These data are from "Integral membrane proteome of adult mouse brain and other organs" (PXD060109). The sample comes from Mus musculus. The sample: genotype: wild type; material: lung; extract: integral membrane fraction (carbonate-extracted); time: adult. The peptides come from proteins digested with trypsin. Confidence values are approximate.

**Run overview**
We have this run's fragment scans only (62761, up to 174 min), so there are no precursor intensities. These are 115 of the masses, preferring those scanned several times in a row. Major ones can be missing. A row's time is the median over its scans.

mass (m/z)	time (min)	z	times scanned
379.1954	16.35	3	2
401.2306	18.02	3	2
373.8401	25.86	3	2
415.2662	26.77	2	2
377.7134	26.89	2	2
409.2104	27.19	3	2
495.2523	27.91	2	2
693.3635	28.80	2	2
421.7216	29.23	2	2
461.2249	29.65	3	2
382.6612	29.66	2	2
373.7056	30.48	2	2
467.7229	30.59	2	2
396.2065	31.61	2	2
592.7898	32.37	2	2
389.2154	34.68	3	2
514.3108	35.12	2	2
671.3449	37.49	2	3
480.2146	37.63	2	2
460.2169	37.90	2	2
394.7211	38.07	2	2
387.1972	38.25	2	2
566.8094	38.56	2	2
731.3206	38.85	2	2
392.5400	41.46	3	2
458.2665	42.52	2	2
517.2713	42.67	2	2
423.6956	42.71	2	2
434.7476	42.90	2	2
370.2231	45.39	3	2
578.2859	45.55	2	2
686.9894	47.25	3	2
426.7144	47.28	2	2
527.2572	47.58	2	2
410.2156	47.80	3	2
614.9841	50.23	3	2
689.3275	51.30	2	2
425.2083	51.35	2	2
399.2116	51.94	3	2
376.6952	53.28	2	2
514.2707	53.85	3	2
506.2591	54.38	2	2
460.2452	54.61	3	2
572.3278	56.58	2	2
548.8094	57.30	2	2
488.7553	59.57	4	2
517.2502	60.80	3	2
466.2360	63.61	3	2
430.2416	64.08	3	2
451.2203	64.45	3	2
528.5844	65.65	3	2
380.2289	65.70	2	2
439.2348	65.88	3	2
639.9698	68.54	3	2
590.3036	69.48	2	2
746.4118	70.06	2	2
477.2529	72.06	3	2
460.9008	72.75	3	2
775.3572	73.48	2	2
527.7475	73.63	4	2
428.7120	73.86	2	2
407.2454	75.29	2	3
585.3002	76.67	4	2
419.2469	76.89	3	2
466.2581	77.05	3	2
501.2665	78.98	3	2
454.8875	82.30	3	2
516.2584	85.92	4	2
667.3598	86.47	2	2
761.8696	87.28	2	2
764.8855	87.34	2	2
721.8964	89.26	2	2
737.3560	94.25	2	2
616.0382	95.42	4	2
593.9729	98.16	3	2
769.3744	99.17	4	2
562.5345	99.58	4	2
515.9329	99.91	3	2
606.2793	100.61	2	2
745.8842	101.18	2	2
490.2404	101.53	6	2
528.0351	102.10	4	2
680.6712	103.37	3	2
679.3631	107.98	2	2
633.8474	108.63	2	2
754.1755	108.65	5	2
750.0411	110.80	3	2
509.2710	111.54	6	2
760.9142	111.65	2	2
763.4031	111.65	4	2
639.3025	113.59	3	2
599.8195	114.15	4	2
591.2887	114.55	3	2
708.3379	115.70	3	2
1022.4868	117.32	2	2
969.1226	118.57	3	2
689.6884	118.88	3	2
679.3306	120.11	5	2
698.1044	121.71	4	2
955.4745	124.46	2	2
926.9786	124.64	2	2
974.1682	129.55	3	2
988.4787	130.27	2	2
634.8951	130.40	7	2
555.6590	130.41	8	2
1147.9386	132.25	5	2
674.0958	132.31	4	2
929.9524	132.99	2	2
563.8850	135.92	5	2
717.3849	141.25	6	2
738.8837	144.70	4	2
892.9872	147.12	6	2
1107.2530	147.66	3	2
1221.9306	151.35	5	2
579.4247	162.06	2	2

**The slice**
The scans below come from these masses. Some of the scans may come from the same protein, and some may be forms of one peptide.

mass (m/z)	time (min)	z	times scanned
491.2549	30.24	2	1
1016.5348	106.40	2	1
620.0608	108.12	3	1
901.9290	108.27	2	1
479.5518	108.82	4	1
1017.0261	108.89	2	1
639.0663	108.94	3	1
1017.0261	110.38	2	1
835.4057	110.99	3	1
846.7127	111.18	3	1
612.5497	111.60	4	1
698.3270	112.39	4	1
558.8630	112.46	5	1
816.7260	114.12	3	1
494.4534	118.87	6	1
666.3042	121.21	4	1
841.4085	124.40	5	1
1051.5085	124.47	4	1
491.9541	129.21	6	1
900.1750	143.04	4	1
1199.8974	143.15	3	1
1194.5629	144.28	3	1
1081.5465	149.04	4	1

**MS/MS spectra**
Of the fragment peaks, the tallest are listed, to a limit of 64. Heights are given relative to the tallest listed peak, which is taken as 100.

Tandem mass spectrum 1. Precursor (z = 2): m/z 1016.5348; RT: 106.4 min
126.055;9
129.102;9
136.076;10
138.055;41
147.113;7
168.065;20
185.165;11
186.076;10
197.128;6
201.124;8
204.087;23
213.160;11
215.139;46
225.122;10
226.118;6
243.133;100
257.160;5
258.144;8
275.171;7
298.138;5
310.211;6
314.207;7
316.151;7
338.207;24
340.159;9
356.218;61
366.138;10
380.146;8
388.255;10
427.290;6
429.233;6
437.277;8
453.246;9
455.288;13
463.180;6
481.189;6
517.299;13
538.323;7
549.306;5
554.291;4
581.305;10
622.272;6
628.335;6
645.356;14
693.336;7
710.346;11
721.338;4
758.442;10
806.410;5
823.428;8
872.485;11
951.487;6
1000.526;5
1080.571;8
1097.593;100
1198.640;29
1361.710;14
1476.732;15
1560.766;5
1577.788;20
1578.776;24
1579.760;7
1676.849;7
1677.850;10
Top candidate: EIIVTDYTPQNLQELQK
Confidence in the match: almost certain
Protein: Indolethylamine N-methyltransferase (Inmt, P40936)
Annotated peaks:
129.102,y1-H2O
136.076,Imm-Y
147.113,y1
185.165,IV-CO internal
201.124,VT internal
213.160,IV internal
215.139,a2
225.122,b2-H2O
226.118,PQ internal
243.133,b2
257.160,y2-H2O
258.144,y2-NH3
275.171,y2
298.138,VTD-H2O internal
314.207,IVT internal
316.151,VTD internal
338.207,b3-H2O
340.159,PQN internal
356.218,b3
380.146,TDY internal
388.255,y3
427.290,a4
429.233,IVTD internal
437.277,b4-H2O
453.246,PQNL internal
455.288,b4
481.189,TDYT internal
517.299,y4
538.323,b5-H2O
549.306,y9^2
581.305,PQNLQ internal
628.335,y5-NH3
645.356,y5
710.346,PQNLQE internal
758.442,y6
872.485,y7
1080.571,y9-NH3
1097.593,y9
1198.640,y10
1361.710,y11
1476.732,y12
1560.766,y13-NH3
1577.788,y13
1676.849,y14
1677.850,y14 iso1

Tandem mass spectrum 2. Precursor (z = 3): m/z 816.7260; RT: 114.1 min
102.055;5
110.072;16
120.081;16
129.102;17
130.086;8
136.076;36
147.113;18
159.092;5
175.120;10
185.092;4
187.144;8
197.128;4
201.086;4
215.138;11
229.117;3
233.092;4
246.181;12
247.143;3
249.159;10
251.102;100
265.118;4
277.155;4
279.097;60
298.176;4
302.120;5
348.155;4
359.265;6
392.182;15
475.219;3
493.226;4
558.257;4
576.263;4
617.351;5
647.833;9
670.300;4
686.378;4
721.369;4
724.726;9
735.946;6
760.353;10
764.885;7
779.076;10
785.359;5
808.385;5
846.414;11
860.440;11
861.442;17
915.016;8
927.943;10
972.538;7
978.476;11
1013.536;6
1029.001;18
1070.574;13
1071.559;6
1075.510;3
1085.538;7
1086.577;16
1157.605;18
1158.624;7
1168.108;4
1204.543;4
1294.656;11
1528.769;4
Top candidate: DYLTTYYSFHSGPVAEQ[Deamidated]EIVK
Confidence in the match: highly likely
Protein: Indolethylamine N-methyltransferase (Inmt, P40936)
Annotated peaks:
102.055,Imm-E
110.072,Imm-H
120.081,Imm-F
129.102,y1-H2O
130.086,y1-NH3
136.076,Imm-Y
147.113,y1
187.144,LT-CO internal
197.128,PV internal
201.086,AE internal
215.138,LT internal
246.181,y2
249.159,YL-CO internal
251.102,a2
265.118,TY internal
277.155,YL internal
279.097,b2
359.265,y3
392.182,b3
475.219,b4-H2O
493.226,b4
576.263,b5-H2O
617.351,y5
647.833,y12^2
721.369,y13^2
764.885,y14^2
846.414,y15^2
927.943,y16^2
978.476,y17^2
1029.001,y18^2
1070.574,y10
1085.538,y19^2
1157.605,y11
1294.656,y12
1528.769,y14

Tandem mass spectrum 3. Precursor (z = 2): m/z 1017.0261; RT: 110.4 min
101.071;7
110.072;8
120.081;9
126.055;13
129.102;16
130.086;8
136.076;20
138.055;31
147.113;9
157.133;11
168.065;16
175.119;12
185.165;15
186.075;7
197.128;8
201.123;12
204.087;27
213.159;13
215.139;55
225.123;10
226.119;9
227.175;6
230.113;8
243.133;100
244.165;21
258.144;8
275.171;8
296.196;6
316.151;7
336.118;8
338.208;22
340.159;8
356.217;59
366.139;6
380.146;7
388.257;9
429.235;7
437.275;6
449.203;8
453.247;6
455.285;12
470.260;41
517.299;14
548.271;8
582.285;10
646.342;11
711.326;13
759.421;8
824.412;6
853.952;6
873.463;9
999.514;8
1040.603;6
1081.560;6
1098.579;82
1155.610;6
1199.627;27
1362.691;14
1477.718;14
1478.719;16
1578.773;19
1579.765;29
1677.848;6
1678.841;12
Compared with scan 1, the neutral mass is about 0.98 Da heavier. Shared peaks include that scan's b2, b3, b4, y1, y2, y3 and y4. Moved by the same mass: that scan's y5 to 646.342, y6 to 759.421, y7 to 873.463, y9 to 1098.579, y10 to 1199.627.
Top candidate: EIIVTDYTPQNLQ[Deamidated]ELQK
Confidence in the match: almost certain
Protein: Indolethylamine N-methyltransferase (Inmt, P40936)
Annotated peaks:
101.071,Imm-Q
129.102,y1-H2O
130.086,y1-NH3
136.076,Imm-Y
147.113,y1
185.165,IV-CO internal
201.123,VT internal
213.159,IV internal
215.139,a2
225.123,b2-H2O
226.119,PQ internal
227.175,II internal
243.133,b2
258.144,y2-NH3
275.171,y2
316.151,VTD internal
338.208,b3-H2O
340.159,PQN internal
356.217,b3
380.146,TDY internal
388.257,y3
429.235,IVTD internal
437.275,b4-H2O
453.247,PQNL internal
455.285,b4
517.299,y4
582.285,PQNLQ[Deamidated] internal
646.342,y5
711.326,PQNLQ[Deamidated]E internal
759.421,y6
873.463,y7
1081.560,y9-NH3
1098.579,y9
1199.627,y10
1362.691,y11
1477.718,y12
1478.719,y12 iso1
1578.773,y13
1579.765,y13 iso1
1677.848,y14
1678.841,y14 iso1

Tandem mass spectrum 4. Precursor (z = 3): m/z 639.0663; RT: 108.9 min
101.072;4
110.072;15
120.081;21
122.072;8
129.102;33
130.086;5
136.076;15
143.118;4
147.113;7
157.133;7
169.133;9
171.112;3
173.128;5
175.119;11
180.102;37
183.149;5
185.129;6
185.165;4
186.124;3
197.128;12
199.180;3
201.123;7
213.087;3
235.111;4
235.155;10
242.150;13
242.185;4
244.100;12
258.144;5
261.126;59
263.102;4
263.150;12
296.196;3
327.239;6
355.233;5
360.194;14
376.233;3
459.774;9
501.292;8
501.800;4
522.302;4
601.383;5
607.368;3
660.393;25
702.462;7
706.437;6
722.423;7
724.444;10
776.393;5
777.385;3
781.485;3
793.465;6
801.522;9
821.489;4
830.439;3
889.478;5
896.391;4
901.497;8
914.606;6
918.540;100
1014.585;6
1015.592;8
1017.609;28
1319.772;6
Top candidate: LAGLLKPGGH[Carbamidomethyl]LVTLVTLR
Confidence in the match: more likely than not
Protein: Indolethylamine N-methyltransferase (Inmt, P40936), if the peptide is right
Annotated peaks:
110.072,Imm-H
157.133,a2
175.119,y1
185.129,b2
186.124,y3-H2O^2
242.150,b3
327.239,a4
355.233,b4
501.292,b10^2
607.368,b12^2
660.393,y12^2
702.462,y6
724.444,y13^2
801.522,y7
914.606,y8
1319.772,y12

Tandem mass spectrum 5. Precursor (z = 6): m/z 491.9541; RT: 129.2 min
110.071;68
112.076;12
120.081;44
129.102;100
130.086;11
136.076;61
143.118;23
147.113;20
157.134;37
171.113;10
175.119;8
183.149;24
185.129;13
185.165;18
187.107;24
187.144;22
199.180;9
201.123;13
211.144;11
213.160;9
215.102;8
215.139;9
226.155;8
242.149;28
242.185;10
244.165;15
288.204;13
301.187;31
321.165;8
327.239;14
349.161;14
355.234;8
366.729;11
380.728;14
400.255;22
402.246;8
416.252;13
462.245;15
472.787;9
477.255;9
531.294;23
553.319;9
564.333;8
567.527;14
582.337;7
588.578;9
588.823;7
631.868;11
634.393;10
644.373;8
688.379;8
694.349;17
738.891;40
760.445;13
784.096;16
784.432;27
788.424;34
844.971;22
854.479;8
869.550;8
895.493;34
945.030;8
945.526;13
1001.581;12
Top candidate: LAGLLKPGGHLVTLVTLRFQHYMVGPK with an M+1 precursor
Confidence in the match: almost certain
Protein: Indolethylamine N-methyltransferase (Inmt, P40936)
Annotated peaks:
110.071,Imm-H
120.081,Imm-F
129.102,y1-H2O
130.086,y1-NH3
136.076,Imm-Y
143.118,GL-CO internal
147.113,y1
157.134,a2
171.113,GL internal
185.129,b2
185.165,LV-CO internal
187.144,TL-CO internal
201.123,VT internal
213.160,LV internal
215.139,TL internal
226.155,y2-H2O
242.149,b3
242.185,LK internal
244.165,y2
301.187,y3
327.239,a4
349.161,PGGH internal
355.234,b4
400.255,y4
462.245,PGGHL internal
472.787,b10^2
531.294,y5
738.891,y12^2
784.096,y21^3
784.432,y21^3 iso1
788.424,y13^2
844.971,y14^2
895.493,y15^2
945.030,y16^2
945.526,y16^2 iso1

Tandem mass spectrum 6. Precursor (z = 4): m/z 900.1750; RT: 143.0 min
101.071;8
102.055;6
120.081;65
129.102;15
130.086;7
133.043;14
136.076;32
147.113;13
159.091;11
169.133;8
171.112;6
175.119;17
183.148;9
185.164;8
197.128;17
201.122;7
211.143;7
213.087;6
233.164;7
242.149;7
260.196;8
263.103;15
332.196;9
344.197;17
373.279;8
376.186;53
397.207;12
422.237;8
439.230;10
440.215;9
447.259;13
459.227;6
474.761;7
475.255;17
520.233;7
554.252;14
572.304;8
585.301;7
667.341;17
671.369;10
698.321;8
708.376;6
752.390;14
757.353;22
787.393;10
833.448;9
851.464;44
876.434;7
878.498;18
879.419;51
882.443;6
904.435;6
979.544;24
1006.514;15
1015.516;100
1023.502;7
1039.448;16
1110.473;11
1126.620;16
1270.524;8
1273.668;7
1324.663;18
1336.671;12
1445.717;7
Top candidate: TPPLGSAQVPLADC[Carbamidomethyl]VLTFLAM[Oxidation]EC[Carbamidomethyl]AC[Carbamidomethyl]PDIDTYR
Confidence in the match: highly likely
Protein: Indolethylamine N-methyltransferase (Inmt, P40936)
Annotated peaks:
101.071,Imm-Q
102.055,Imm-E
120.081,Imm-F
133.043,Imm-C(cam)
136.076,Imm-Y
171.112,a2
175.119,y1
332.196,FLA internal
397.207,PLAD internal
439.230,y3
440.215,y7^2
520.233,y8^2
554.252,y4
667.341,y5
752.390,b8
833.448,b9-H2O
851.464,b9
879.419,y7
1039.448,y8
1110.473,y9
1270.524,y10

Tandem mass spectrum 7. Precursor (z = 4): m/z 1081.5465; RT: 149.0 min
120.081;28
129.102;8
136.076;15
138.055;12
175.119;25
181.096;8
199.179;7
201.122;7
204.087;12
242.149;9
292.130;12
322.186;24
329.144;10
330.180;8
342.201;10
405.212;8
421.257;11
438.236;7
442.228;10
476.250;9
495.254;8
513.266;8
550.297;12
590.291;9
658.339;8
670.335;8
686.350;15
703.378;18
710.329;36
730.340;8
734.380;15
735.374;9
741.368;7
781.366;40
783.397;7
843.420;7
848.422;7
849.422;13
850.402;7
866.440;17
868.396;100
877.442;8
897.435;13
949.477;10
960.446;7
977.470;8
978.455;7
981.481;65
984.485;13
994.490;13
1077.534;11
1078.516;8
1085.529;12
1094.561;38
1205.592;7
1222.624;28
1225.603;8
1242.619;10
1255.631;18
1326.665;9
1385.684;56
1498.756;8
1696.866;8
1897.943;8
Top candidate: FSLQNLYQTFSTGGVGGDVLIDIGSGPTIYQLLSAC[Carbamidomethyl]EVFR
Confidence in the match: almost certain
Protein: Indolethylamine N-methyltransferase (Inmt, P40936)
Annotated peaks:
120.081,Imm-F
136.076,Imm-Y
175.119,y1
201.122,SL internal
242.149,LQ internal
292.130,YQ internal
322.186,y2
329.144,VGGD internal
330.180,b3-H2O
342.201,LID internal
405.212,LYQ internal
421.257,y3
476.250,b4
550.297,y4
590.291,b5
686.350,b6-NH3
703.378,b6
710.329,y5
781.366,y6
848.422,b7-H2O
866.440,b7
868.396,y7
877.442,y15^2
949.477,y17^2
977.470,b8-NH3
981.481,y8
994.490,b8
1077.534,b9-H2O
1078.516,b9-NH3
1094.561,y9
1205.592,y10-NH3
1222.624,y10
1242.619,b10
1385.684,y11
1696.866,y14
1897.943,y17

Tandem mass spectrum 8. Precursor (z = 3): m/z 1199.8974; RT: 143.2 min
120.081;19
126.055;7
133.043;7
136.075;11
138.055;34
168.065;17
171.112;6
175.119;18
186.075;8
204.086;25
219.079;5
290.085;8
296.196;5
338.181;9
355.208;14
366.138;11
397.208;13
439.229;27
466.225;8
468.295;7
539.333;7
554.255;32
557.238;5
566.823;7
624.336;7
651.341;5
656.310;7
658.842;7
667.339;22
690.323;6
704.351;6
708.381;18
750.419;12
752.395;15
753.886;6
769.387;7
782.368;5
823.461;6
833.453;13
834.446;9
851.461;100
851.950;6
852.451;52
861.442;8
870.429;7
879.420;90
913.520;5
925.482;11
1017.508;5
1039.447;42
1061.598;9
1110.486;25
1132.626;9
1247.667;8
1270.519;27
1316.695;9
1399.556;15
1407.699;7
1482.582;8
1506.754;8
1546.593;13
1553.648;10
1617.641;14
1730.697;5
Same neutral mass as scan 6, in a different charge state and at about the same time. The peaks in common include that scan's y1, y3, y4, y5, y7, y8, y9 and y10.
Top candidate: TPPLGSAQVPLADC[Carbamidomethyl]VLTFLAM[Oxidation]EC[Carbamidomethyl]AC[Carbamidomethyl]PDIDTYR
Confidence in the match: almost certain
Protein: Indolethylamine N-methyltransferase (Inmt, P40936)
Annotated peaks:
120.081,Imm-F
133.043,Imm-C(cam)
136.075,Imm-Y
171.112,a2
175.119,y1
219.079,AM[Oxidation] internal
338.181,y2
397.208,PLAD internal
439.229,y3
554.255,y4
557.238,PLADC[Carbamidomethyl] internal
624.336,b7
656.310,PLADC[Carbamidomethyl]V internal
667.339,y5
752.395,b8
782.368,y6
823.461,a9
833.453,b9-H2O
834.446,b9-NH3
851.461,b9
879.420,y7
1039.447,y8
1061.598,b11
1110.486,y9
1132.626,b12
1247.667,b13
1270.519,y10
1399.556,y11
1407.699,b14
1506.754,b15
1546.593,y12
1617.641,y13
1730.697,y14

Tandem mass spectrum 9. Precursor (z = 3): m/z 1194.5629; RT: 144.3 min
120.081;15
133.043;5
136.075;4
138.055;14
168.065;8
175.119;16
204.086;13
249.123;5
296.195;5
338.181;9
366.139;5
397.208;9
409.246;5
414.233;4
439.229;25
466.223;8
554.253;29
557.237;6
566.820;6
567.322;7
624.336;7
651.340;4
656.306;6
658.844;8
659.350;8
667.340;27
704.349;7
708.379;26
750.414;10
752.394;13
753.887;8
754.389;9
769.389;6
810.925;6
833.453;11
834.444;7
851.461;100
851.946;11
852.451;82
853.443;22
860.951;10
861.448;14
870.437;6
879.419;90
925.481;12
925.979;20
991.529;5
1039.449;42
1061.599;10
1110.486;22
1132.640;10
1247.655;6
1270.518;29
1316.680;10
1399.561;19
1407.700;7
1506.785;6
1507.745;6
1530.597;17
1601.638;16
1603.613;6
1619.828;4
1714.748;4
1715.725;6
Compared with scan 8, this peptide measures about 16.00 Da lighter. Shared peaks include that scan's y3, y4, y5, y7, y8, y9, y10 and y11. Shifted by that mass: that scan's y12 to 1530.597, y13 to 1601.638.
Top candidate: TPPLGSAQVPLADC[Carbamidomethyl]VLTFLAMEC[Carbamidomethyl]AC[Carbamidomethyl]PDIDTYR
Confidence in the match: almost certain
Protein: Indolethylamine N-methyltransferase (Inmt, P40936)
Annotated peaks:
120.081,Imm-F
133.043,Imm-C(cam)
136.075,Imm-Y
175.119,y1
249.123,TF internal
338.181,y2
397.208,PLAD internal
409.246,b4
439.229,y3
554.253,y4
557.237,PLADC[Carbamidomethyl] internal
624.336,b7
656.306,PLADC[Carbamidomethyl]V internal
667.340,y5
752.394,b8
833.453,b9-H2O
851.461,b9
879.419,y7
1039.449,y8
1061.599,b11
1110.486,y9
1132.640,b12
1247.655,b13
1270.518,y10
1399.561,y11
1407.700,b14
1530.597,y12
1601.638,y13
1619.828,b16

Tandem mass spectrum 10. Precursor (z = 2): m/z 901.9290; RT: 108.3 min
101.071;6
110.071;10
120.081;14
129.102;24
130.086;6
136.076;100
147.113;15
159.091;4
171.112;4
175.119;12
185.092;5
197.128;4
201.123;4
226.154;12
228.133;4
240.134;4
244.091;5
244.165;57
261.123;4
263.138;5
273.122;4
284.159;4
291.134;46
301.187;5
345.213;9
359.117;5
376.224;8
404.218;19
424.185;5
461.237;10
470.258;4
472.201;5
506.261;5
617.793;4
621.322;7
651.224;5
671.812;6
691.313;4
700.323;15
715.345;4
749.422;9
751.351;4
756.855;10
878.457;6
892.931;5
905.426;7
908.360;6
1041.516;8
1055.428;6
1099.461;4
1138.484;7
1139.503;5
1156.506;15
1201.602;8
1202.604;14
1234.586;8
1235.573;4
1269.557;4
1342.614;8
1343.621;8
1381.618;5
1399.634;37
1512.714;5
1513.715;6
Top candidate: [Formyl]-VYIGGEDYEKEFTPK
Confidence in the match: highly likely
Protein: Indolethylamine N-methyltransferase (Inmt, P40936)
Annotated peaks:
120.081,Imm-F
129.102,y1-H2O
130.086,y1-NH3
136.076,Imm-Y
147.113,y1
171.112,IG internal
226.154,y2-H2O
228.133,IGG internal
244.091,GGE internal
244.165,y2
263.138,a2
273.122,b2-H2O
291.134,b2
345.213,y3
359.117,GGED internal
376.224,a3
404.218,b3
461.237,b4
506.261,KEFT internal
621.322,y5
671.812,y11^2
691.313,y12-H2O^2
700.323,y12^2
749.422,y6
756.855,y13^2
878.457,y7
892.931,precursor-H2O^2
1041.516,y8
1342.614,y11
1343.621,y11 iso1
1381.618,y12-H2O
1399.634,y12
1512.714,y13
1513.715,y13 iso1

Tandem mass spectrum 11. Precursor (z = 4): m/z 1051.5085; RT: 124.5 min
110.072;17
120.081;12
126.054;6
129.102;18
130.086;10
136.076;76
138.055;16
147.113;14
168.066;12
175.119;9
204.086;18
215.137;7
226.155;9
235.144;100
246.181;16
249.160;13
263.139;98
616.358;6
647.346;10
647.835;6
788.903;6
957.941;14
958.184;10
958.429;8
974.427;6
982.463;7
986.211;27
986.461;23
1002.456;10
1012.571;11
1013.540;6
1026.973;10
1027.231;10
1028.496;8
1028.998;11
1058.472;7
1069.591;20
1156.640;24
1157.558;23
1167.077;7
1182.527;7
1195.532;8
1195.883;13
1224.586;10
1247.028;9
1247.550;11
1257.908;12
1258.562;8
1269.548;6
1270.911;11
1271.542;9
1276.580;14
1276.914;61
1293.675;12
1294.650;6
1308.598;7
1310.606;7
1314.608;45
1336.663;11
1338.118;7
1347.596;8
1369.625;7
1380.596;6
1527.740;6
Top candidate: VYIGGEDYEKEFTPKDYLTTYYSFHSGPVAEQEIVK
Confidence in the match: highly likely
Protein: Indolethylamine N-methyltransferase (Inmt, P40936)
Annotated peaks:
110.072,Imm-H
120.081,Imm-F
129.102,y1-H2O
130.086,y1-NH3
136.076,Imm-Y
147.113,y1
215.137,LT internal
226.155,PK internal
235.144,a2
246.181,y2
263.139,b2
616.358,y5
647.346,y12^2
1012.571,y9
1028.496,y18^2
1028.998,y18^2 iso1
1069.591,y10
1156.640,y11
1157.558,y20-H2O^2
1276.580,y33^3
1293.675,y12
1336.663,y23^2

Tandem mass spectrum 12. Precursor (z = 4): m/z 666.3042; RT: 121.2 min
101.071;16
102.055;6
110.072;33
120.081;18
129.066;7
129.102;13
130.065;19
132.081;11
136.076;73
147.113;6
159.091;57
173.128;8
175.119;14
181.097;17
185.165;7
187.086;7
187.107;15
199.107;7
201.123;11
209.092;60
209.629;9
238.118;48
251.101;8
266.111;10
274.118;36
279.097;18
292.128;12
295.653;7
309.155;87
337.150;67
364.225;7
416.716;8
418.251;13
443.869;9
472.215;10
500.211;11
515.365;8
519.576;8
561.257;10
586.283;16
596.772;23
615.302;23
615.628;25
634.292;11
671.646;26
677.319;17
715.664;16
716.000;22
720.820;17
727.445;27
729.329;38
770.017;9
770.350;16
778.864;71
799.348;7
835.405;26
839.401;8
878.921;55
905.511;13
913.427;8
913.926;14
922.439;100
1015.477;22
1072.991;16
Top candidate: EPGAYDWSSIVQHAC[Carbamidomethyl]ELEGDRSR
Confidence in the match: almost certain
Protein: Indolethylamine N-methyltransferase (Inmt, P40936)
Annotated peaks:
101.071,Imm-Q
102.055,a1
110.072,Imm-H
129.066,GA internal
136.076,Imm-Y
159.091,Imm-W
173.128,SI-CO internal
175.119,y1
199.107,a2
201.123,SI internal
209.092,b2-H2O
209.629,y3^2
251.101,YD-CO internal
266.111,b3-H2O
274.118,WS internal
279.097,YD internal
292.128,GAY internal
295.653,y5^2
337.150,b4-H2O
416.716,y7^2
418.251,y3
443.869,y11^3
500.211,b5-H2O
519.576,y13^3
561.257,y9^2
586.283,y15^3
596.772,y10^2
677.319,y17^3
715.664,y18^3
716.000,y18^3 iso1
720.820,y12-NH3^2
729.329,y12^2
770.017,y19^3
770.350,y13-NH3^2
778.864,y13^2
835.405,y14^2
878.921,y15^2
913.427,y16-H2O^2
913.926,y16-NH3^2
922.439,y16^2
1015.477,y17^2
1072.991,y18^2

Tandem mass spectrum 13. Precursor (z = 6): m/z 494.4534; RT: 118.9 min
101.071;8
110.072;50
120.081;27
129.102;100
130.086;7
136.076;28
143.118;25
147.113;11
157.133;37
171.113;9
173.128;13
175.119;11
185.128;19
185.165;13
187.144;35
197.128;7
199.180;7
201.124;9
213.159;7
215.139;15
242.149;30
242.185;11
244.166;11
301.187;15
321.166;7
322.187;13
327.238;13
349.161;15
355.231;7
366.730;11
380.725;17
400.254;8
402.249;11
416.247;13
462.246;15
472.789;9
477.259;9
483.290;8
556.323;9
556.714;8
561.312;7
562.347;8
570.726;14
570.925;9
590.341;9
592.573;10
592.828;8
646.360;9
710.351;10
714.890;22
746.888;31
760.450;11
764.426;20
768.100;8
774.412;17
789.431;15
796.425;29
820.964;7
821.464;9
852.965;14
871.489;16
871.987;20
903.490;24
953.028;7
Top candidate: LAGLLKPGGHLVTLVTLRFQHYM[Oxidation]VGPK
Confidence in the match: almost certain
Protein: Indolethylamine N-methyltransferase (Inmt, P40936)
Annotated peaks:
101.071,Imm-Q
110.072,Imm-H
120.081,Imm-F
129.102,y1-H2O
130.086,y1-NH3
136.076,Imm-Y
147.113,y1
157.133,a2
185.128,b2
242.149,b3
244.166,y2
301.187,y3
327.238,a4
349.161,PGGH internal
355.231,b4
400.254,y4
462.246,PGGHL internal
472.789,b10^2
483.290,y5-CH4SO
561.312,PGGHLV internal
646.360,y6-CH4SO
710.351,y6
714.890,y12-CH4SO^2
746.888,y12^2
764.426,y13-CH4SO^2
789.431,y21^3
796.425,y13^2
820.964,y14-CH4SO^2
821.464,y14-CH4SO^2 iso1
852.965,y14^2
871.489,y15-CH4SO^2
871.987,y15-CH4SO^2 iso1
903.490,y15^2
953.028,y16^2

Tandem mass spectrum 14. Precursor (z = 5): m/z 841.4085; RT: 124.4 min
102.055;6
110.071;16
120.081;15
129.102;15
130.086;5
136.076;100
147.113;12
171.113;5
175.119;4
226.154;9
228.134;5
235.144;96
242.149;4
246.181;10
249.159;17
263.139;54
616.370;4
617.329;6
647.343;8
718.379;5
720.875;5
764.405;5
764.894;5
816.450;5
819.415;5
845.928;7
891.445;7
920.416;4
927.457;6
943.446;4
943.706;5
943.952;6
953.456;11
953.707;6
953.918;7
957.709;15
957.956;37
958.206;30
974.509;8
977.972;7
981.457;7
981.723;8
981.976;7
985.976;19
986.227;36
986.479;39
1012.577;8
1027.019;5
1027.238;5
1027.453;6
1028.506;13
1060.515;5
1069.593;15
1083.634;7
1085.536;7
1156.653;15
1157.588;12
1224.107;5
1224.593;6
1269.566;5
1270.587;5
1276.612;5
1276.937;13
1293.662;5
Same neutral mass as scan 11, in a different charge state and at about the same time. Recurring here: that scan's y1, y2, y5, y9, y10, y12, y12^2 and y18^2.
Top candidate: VYIGGEDYEKEFTPKDYLTTYYSFHSGPVAEQEIVK
Confidence in the match: highly likely
Protein: Indolethylamine N-methyltransferase (Inmt, P40936)
Annotated peaks:
102.055,Imm-E
110.071,Imm-H
120.081,Imm-F
129.102,y1-H2O
130.086,y1-NH3
136.076,Imm-Y
147.113,y1
171.113,IG internal
226.154,PK internal
228.134,IGG internal
235.144,a2
246.181,y2
263.139,b2
616.370,y5
617.329,PKDYL internal
647.343,y12^2
718.379,PKDYLT internal
720.875,y13^2
764.405,y14^2
816.450,y7
845.928,y15^2
891.445,y23^3
927.457,y16^2
977.972,y17^2
1012.577,y9
1028.506,y18^2
1069.593,y10
1157.588,y20-H2O^2
1224.107,y21^2
1276.612,y33^3
1276.937,y33^3 iso1
1293.662,y12

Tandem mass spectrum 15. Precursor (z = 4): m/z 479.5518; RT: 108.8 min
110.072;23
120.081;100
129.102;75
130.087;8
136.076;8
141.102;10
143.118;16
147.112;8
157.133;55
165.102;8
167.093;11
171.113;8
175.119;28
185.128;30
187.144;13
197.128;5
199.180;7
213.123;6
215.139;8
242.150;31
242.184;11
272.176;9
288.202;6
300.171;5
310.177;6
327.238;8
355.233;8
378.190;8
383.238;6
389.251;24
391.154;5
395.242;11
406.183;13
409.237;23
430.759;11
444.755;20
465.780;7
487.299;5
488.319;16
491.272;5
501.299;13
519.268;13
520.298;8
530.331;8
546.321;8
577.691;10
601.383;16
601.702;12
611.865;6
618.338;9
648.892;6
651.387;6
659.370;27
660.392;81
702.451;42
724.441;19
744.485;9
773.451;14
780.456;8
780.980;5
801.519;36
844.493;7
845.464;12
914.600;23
Against scan 13, this peptide measures about 1046.50 Da lighter. The peaks in common include scan 13's b2, b3 and b4.
Top candidate: LAGLLKPGGH[Carbamidomethyl]LVTLVTLR
Confidence in the match: more likely than not
Protein: Indolethylamine N-methyltransferase (Inmt, P40936), if the peptide is right
Annotated peaks:
110.072,Imm-H
143.118,GL-CO internal
157.133,a2
171.113,GL internal
175.119,y1
185.128,b2
187.144,TL-CO internal
197.128,TL-H2O internal
215.139,TL internal
242.150,b3
288.202,y2
327.238,a4
355.233,b4
389.251,y3
406.183,PGGH[Carbamidomethyl] internal
488.319,y4
501.299,b10^2
519.268,PGGH[Carbamidomethyl]L internal
577.691,y16^3
611.865,y11^2
618.338,PGGH[Carbamidomethyl]LV internal
648.892,b13-H2O^2
651.387,y12-H2O^2
660.392,y12^2
702.451,y6
724.441,y13^2
780.980,y14^2
801.519,y7
914.600,y8

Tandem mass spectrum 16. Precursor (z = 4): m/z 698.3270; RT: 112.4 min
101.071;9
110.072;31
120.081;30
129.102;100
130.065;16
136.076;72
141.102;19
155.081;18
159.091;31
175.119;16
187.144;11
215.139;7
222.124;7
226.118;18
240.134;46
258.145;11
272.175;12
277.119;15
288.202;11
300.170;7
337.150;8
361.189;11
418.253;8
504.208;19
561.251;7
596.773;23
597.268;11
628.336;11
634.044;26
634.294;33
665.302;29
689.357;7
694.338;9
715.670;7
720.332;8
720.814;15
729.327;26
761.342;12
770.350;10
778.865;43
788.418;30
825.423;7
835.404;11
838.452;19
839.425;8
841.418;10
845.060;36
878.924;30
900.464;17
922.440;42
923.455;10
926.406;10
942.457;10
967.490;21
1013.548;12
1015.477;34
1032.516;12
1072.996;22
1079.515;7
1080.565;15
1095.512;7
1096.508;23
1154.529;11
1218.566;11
Compared with scan 12, the neutral mass is about 128.09 Da heavier. Shared peaks include scan 12's y10^2, y12^2, y13^2, y15^2, y16^2, y17^2, y18^2 and y18^3.
Top candidate: KEPGAYDWSSIVQHAC[Carbamidomethyl]ELEGDRSR
Confidence in the match: almost certain
Protein: Indolethylamine N-methyltransferase (Inmt, P40936)
Annotated peaks:
101.071,Imm-Q
110.072,Imm-H
136.076,Imm-Y
155.081,PG internal
159.091,Imm-W
175.119,y1
226.118,PGA internal
240.134,b2-H2O
258.145,b2
418.253,y3
504.208,PGAYD internal
561.251,b10^2
596.773,y10^2
634.044,y22^4
634.294,y22^4 iso1
665.302,y11^2
715.670,y18^3
720.332,y12-H2O^2
720.814,y12-NH3^2
729.327,y12^2
761.342,b7
770.350,y13-NH3^2
778.865,y13^2
835.404,b15^2
845.060,y22^3
878.924,y15^2
922.440,y16^2
1015.477,y17^2
1072.996,y18^2
1154.529,y19^2
1218.566,y21^2

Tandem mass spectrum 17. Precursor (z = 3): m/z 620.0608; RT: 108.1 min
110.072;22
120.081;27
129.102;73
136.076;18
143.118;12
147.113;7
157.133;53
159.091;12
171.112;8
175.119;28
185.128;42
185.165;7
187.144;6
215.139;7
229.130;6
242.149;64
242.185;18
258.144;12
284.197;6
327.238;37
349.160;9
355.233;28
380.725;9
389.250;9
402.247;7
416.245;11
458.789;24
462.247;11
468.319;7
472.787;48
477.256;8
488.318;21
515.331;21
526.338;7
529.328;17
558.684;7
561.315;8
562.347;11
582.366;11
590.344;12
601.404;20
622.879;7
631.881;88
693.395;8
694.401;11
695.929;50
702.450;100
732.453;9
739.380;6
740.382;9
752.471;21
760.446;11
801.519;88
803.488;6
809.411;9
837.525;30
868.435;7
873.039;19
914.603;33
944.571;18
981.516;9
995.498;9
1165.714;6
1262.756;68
Against scan 13, the neutral mass is about 1103.52 Da lighter. Recurring here: that scan's b2, b3, b4 and b10^2.
Top candidate: LAGLLKPGGHLVTLVTLR
Confidence in the match: almost certain
Protein: Indolethylamine N-methyltransferase (Inmt, P40936)
Annotated peaks:
110.072,Imm-H
143.118,GL-CO internal
157.133,a2
171.112,GL internal
175.119,y1
185.128,b2
187.144,TL-CO internal
215.139,TL internal
242.149,b3
242.185,LK internal
284.197,GLL internal
327.238,a4
349.160,PGGH internal
355.233,b4
389.250,y3
462.247,PGGHL internal
468.319,b5
472.787,b10^2
488.318,y4
526.338,y9^2
529.328,b11^2
558.684,y16^3
561.315,PGGHLV internal
582.366,y17^3
601.404,y5
622.879,y12-H2O^2
631.881,y12^2
695.929,y13^2
702.450,y6
752.471,y14^2
801.519,y7
837.525,y16^2
873.039,y17^2
914.603,y8
944.571,b10
1165.714,y11
1262.756,y12

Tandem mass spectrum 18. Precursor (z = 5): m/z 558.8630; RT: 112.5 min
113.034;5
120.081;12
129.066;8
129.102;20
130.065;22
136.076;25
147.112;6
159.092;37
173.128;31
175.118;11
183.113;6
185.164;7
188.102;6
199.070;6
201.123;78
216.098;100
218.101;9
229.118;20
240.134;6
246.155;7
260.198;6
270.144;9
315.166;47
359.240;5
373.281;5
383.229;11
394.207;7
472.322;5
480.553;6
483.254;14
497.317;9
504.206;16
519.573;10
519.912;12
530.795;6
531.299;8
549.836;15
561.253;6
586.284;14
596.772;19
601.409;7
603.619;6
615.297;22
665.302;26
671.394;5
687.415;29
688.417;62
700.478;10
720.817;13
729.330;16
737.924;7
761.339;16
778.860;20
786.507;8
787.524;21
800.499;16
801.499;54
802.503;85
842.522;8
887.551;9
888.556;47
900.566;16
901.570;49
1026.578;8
The same neutral mass as scan 16, at another charge and at about the same time. The peaks in common include that scan's b7, b10^2, y1, y10^2, y11^2, y12^2 and y13^2.
Top candidate: KEPGAYDWSSIVQHAC[Carbamidomethyl]ELEGDRSR
Confidence in the match: highly likely
Protein: Indolethylamine N-methyltransferase (Inmt, P40936)
Annotated peaks:
136.076,Imm-Y
159.092,Imm-W
175.118,y1
240.134,b2-H2O
394.207,b4-H2O
483.254,b5
504.206,PGAYD internal
519.573,y13^3
519.912,y13^3 iso1
561.253,b10^2
586.284,y15^3
596.772,y10^2
615.297,y16^3
665.302,y11^2
720.817,y12-NH3^2
729.330,y12^2
761.339,b7
778.860,y13^2
Further peaks fit a co-eluting peptide: TNVIQSLLAR, charge 2, m/z 557.83; its peaks: b2 216.098, y2 246.155, b3 315.166, y3 359.240, y4 472.322, y6 687.415, y7 800.499

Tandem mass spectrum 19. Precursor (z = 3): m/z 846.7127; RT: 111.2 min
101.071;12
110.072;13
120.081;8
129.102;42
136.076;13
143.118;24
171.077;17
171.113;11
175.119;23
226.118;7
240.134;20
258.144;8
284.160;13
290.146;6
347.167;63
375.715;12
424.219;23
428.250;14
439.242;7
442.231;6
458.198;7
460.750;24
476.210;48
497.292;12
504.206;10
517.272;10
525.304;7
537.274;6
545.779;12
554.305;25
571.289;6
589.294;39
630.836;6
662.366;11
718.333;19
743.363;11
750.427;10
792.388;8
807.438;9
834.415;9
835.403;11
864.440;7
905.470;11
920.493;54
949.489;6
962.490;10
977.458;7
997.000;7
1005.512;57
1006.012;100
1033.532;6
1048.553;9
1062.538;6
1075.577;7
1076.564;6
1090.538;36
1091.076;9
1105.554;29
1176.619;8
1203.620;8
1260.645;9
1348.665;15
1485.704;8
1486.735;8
Top candidate: KEPGAYDWSSIVQHAC[Trioxidation]ELEGDR
Confidence in the match: about even
Protein: Indolethylamine N-methyltransferase (Inmt, P40936), if the peptide is right
Annotated peaks:
101.071,Imm-Q
110.072,Imm-H
136.076,Imm-Y
175.119,y1
226.118,PGA internal
240.134,b2-H2O
258.144,b2
290.146,y2
347.167,y3
428.250,SIVQ internal
458.198,y4-H2O
476.210,y4
504.206,PGAYD internal
589.294,y5
718.333,y6
835.403,b15^2

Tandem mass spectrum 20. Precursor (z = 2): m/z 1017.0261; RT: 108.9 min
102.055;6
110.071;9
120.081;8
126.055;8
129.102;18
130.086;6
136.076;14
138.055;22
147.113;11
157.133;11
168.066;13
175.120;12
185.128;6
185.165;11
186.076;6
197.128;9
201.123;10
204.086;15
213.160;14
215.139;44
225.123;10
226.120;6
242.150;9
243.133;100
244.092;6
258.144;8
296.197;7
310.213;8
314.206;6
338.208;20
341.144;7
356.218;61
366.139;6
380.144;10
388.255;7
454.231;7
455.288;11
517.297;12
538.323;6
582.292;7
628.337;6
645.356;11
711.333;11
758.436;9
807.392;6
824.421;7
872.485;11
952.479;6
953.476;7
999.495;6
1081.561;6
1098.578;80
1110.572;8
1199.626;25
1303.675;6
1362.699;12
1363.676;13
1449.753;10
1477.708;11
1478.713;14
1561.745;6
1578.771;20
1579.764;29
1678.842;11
The same precursor as scan 3. A modification may sit on another residue here, which would move the fragments between the two sites. Recurring here: scan 3's y1, y3, y4, y9, y10, y11, y12 and y13.
Top candidate: EIIVTDYTPQ[Deamidated]NLQELQK
Confidence in the match: more likely than not
Close rivals: EIIVTDYTPQN[Deamidated]LQELQK (less likely)
The fragments leave the site open.
Protein: Indolethylamine N-methyltransferase (Inmt, P40936)
Annotated peaks, assuming the first:
102.055,a1
129.102,y1-H2O
130.086,y1-NH3
136.076,Imm-Y
147.113,y1
185.165,IV-CO internal
201.123,VT internal
213.160,IV internal
215.139,a2
225.123,b2-H2O
242.150,LQ internal
243.133,b2
244.092,Q[Deamidated]N internal
258.144,y2-NH3
296.197,IVT-H2O internal
314.206,IVT internal
338.208,b3-H2O
341.144,PQ[Deamidated]N internal
356.218,b3
380.144,TDY internal
388.255,y3
454.231,PQ[Deamidated]NL internal
455.288,b4
517.297,y4
538.323,b5-H2O
582.292,PQ[Deamidated]NLQ internal
628.337,y5-NH3
645.356,y5
711.333,PQ[Deamidated]NLQE internal
758.436,y6
872.485,y7
1081.561,y9-NH3
1098.578,y9
1199.626,y10
1362.699,y11
1477.708,y12
1478.713,y12 iso1
1561.745,y13-NH3
1578.771,y13
1579.764,y13 iso1

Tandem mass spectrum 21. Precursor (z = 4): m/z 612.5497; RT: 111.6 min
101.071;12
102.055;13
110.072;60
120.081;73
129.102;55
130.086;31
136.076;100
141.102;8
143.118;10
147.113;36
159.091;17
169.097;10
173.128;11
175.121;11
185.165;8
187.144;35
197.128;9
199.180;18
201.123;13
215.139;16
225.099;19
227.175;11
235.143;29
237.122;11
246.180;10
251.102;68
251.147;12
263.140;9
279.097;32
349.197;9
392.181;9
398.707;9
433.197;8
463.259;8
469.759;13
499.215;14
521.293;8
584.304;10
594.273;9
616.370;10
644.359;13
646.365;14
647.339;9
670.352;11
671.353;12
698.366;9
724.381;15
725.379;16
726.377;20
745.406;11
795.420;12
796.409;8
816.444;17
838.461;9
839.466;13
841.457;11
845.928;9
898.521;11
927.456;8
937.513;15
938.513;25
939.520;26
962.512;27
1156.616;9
Relative to scan 2, the neutral mass is about 0.99 Da lighter. Recurring here: that scan's b2, b3, y1 and y2. Shifted by that mass, divided by the ion's charge: scan 2's y5 to 616.370, y11 to 1156.616, y12^2 to 647.339, y15^2 to 845.928, y16^2 to 927.456.
Top candidate: DYLTTYYSFHSGPVAEQEIVK
Confidence in the match: almost certain
Protein: Indolethylamine N-methyltransferase (Inmt, P40936)
Annotated peaks:
101.071,Imm-Q
102.055,Imm-E
110.072,Imm-H
120.081,Imm-F
129.102,y1-H2O
130.086,y1-NH3
136.076,Imm-Y
147.113,y1
187.144,LT-CO internal
197.128,PV internal
215.139,LT internal
225.099,HS internal
246.180,y2
251.102,a2
279.097,b2
392.181,b3
594.273,b5
616.370,y5
647.339,y12^2
745.406,y6
816.444,y7
845.928,y15^2
927.456,y16^2
1156.616,y11

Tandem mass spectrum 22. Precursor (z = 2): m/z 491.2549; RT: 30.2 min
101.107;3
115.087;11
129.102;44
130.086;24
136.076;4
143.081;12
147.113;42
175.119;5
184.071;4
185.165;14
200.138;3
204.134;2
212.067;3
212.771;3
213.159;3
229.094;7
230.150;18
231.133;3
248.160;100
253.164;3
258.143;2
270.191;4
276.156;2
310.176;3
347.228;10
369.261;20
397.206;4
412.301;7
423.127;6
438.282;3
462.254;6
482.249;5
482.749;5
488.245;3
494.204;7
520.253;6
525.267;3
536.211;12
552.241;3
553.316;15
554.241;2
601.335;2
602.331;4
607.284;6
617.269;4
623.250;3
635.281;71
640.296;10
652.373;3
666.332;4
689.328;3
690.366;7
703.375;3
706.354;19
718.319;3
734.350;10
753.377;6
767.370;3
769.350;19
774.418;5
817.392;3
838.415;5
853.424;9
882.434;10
Top candidate: VLRC[Trioxidation]DVTK
Confidence in the match: highly likely
Protein: Indolethylamine N-methyltransferase (Inmt, P40936)
Annotated peaks:
101.107,Imm-K
129.102,y1-H2O
130.086,y1-NH3
147.113,y1
185.165,a2
213.159,b2
230.150,y2-H2O
231.133,y2-NH3
248.160,y2
270.191,LR internal
347.228,y3
369.261,b3
423.127,RC[Trioxidation]D internal
462.254,y4
482.249,precursor-H2O^2
482.749,precursor-H2O^2 iso1
520.253,b4
536.211,LRC[Trioxidation]D internal
607.284,a5
617.269,b5-H2O
635.281,b5
706.354,a6
734.350,b6
769.350,y6
817.392,b7-H2O
882.434,y7

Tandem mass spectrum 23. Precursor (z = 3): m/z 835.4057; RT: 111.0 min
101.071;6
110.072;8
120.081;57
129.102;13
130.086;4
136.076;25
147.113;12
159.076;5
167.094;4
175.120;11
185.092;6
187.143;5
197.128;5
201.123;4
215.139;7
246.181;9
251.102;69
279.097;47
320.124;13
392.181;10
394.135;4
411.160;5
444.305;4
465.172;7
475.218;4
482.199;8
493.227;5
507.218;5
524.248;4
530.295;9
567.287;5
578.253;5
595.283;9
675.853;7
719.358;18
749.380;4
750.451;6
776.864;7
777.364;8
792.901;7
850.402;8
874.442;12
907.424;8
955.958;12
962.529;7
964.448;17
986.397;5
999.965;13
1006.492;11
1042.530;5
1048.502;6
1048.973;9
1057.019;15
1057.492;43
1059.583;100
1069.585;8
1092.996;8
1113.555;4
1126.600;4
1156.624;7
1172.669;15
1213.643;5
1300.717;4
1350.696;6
Top candidate: DYLTTYYSFHSGPVAEQE[Carbamidomethyl]IVK
Confidence in the match: less likely
Close rivals: DYLTTYYSFHSGPVAE[Carbamidomethyl]QEIVK (less likely); DYLTTYYSFH[Carbamidomethyl]SGPVAEQEIVK (less likely)
The fragments leave the site open.
Protein: Indolethylamine N-methyltransferase (Inmt, P40936), if the peptide is right
Annotated peaks, assuming the first:
101.071,Imm-Q
110.072,Imm-H
120.081,Imm-F
129.102,y1-H2O
130.086,y1-NH3
136.076,Imm-Y
147.113,y1
187.143,LT-CO internal
197.128,PV internal
215.139,LT internal
246.181,y2
251.102,a2
279.097,b2
392.181,b3
475.218,b4-H2O
493.227,b4
675.853,y12^2
749.380,y13^2
792.901,y14^2
874.442,y15^2
955.958,y16^2
1006.492,y17^2
1048.502,y18-NH3^2
1057.019,y18^2
1069.585,y9
1113.555,y19^2
1126.600,y10
1213.643,y11
1350.696,y12

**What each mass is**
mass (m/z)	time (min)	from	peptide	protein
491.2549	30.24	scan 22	VLRC[Trioxidation]DVTK	Inmt
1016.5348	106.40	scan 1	EIIVTDYTPQNLQELQK	Inmt
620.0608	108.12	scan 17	LAGLLKPGGHLVTLVTLR	Inmt
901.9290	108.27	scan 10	[Formyl]-VYIGGEDYEKEFTPK	Inmt
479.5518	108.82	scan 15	LAGLLKPGGH[Carbamidomethyl]LVTLVTLR (uncertain)	Inmt, if the peptide is right
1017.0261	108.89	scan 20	EIIVTDYTPQ[Deamidated]NLQELQK (site uncertain)	Inmt
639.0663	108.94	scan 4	LAGLLKPGGH[Carbamidomethyl]LVTLVTLR (uncertain)	Inmt, if the peptide is right
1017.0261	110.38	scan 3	EIIVTDYTPQNLQ[Deamidated]ELQK	Inmt
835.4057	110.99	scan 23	DYLTTYYSFHSGPVAEQE[Carbamidomethyl]IVK (only a guess)	Inmt, if the peptide is right
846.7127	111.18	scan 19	KEPGAYDWSSIVQHAC[Trioxidation]ELEGDR (only a guess)	Inmt, if the peptide is right
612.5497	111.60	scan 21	DYLTTYYSFHSGPVAEQEIVK	Inmt
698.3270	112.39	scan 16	KEPGAYDWSSIVQHAC[Carbamidomethyl]ELEGDRSR	Inmt
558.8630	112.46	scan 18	KEPGAYDWSSIVQHAC[Carbamidomethyl]ELEGDRSR	Inmt
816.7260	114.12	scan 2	DYLTTYYSFHSGPVAEQ[Deamidated]EIVK	Inmt
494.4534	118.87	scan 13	LAGLLKPGGHLVTLVTLRFQHYM[Oxidation]VGPK	Inmt
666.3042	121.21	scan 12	EPGAYDWSSIVQHAC[Carbamidomethyl]ELEGDRSR	Inmt
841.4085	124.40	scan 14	VYIGGEDYEKEFTPKDYLTTYYSFHSGPVAEQEIVK	Inmt
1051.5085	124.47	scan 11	VYIGGEDYEKEFTPKDYLTTYYSFHSGPVAEQEIVK	Inmt
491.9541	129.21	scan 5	LAGLLKPGGHLVTLVTLRFQHYMVGPK with an M+1 precursor	Inmt
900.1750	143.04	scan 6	TPPLGSAQVPLADC[Carbamidomethyl]VLTFLAM[Oxidation]EC[Carbamidomethyl]AC[Carbamidomethyl]PDIDTYR	Inmt
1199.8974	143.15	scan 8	TPPLGSAQVPLADC[Carbamidomethyl]VLTFLAM[Oxidation]EC[Carbamidomethyl]AC[Carbamidomethyl]PDIDTYR	Inmt
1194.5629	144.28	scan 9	TPPLGSAQVPLADC[Carbamidomethyl]VLTFLAMEC[Carbamidomethyl]AC[Carbamidomethyl]PDIDTYR	Inmt
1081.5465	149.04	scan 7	FSLQNLYQTFSTGGVGGDVLIDIGSGPTIYQLLSAC[Carbamidomethyl]EVFR	Inmt

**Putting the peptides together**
- Scans 1, 2, 3, 5, 6, 7, 8, 9, 10, 11, 12, 13, 14, 16, 17, 18, 20, 21 and 22: 11 peptides of Indolethylamine N-methyltransferase (Inmt, P40936). These scans cover residues 5-97, 101-124, 139-178 and 184-210 of its 264 residues. Scans 4, 15, 19 and 23 may belong here too.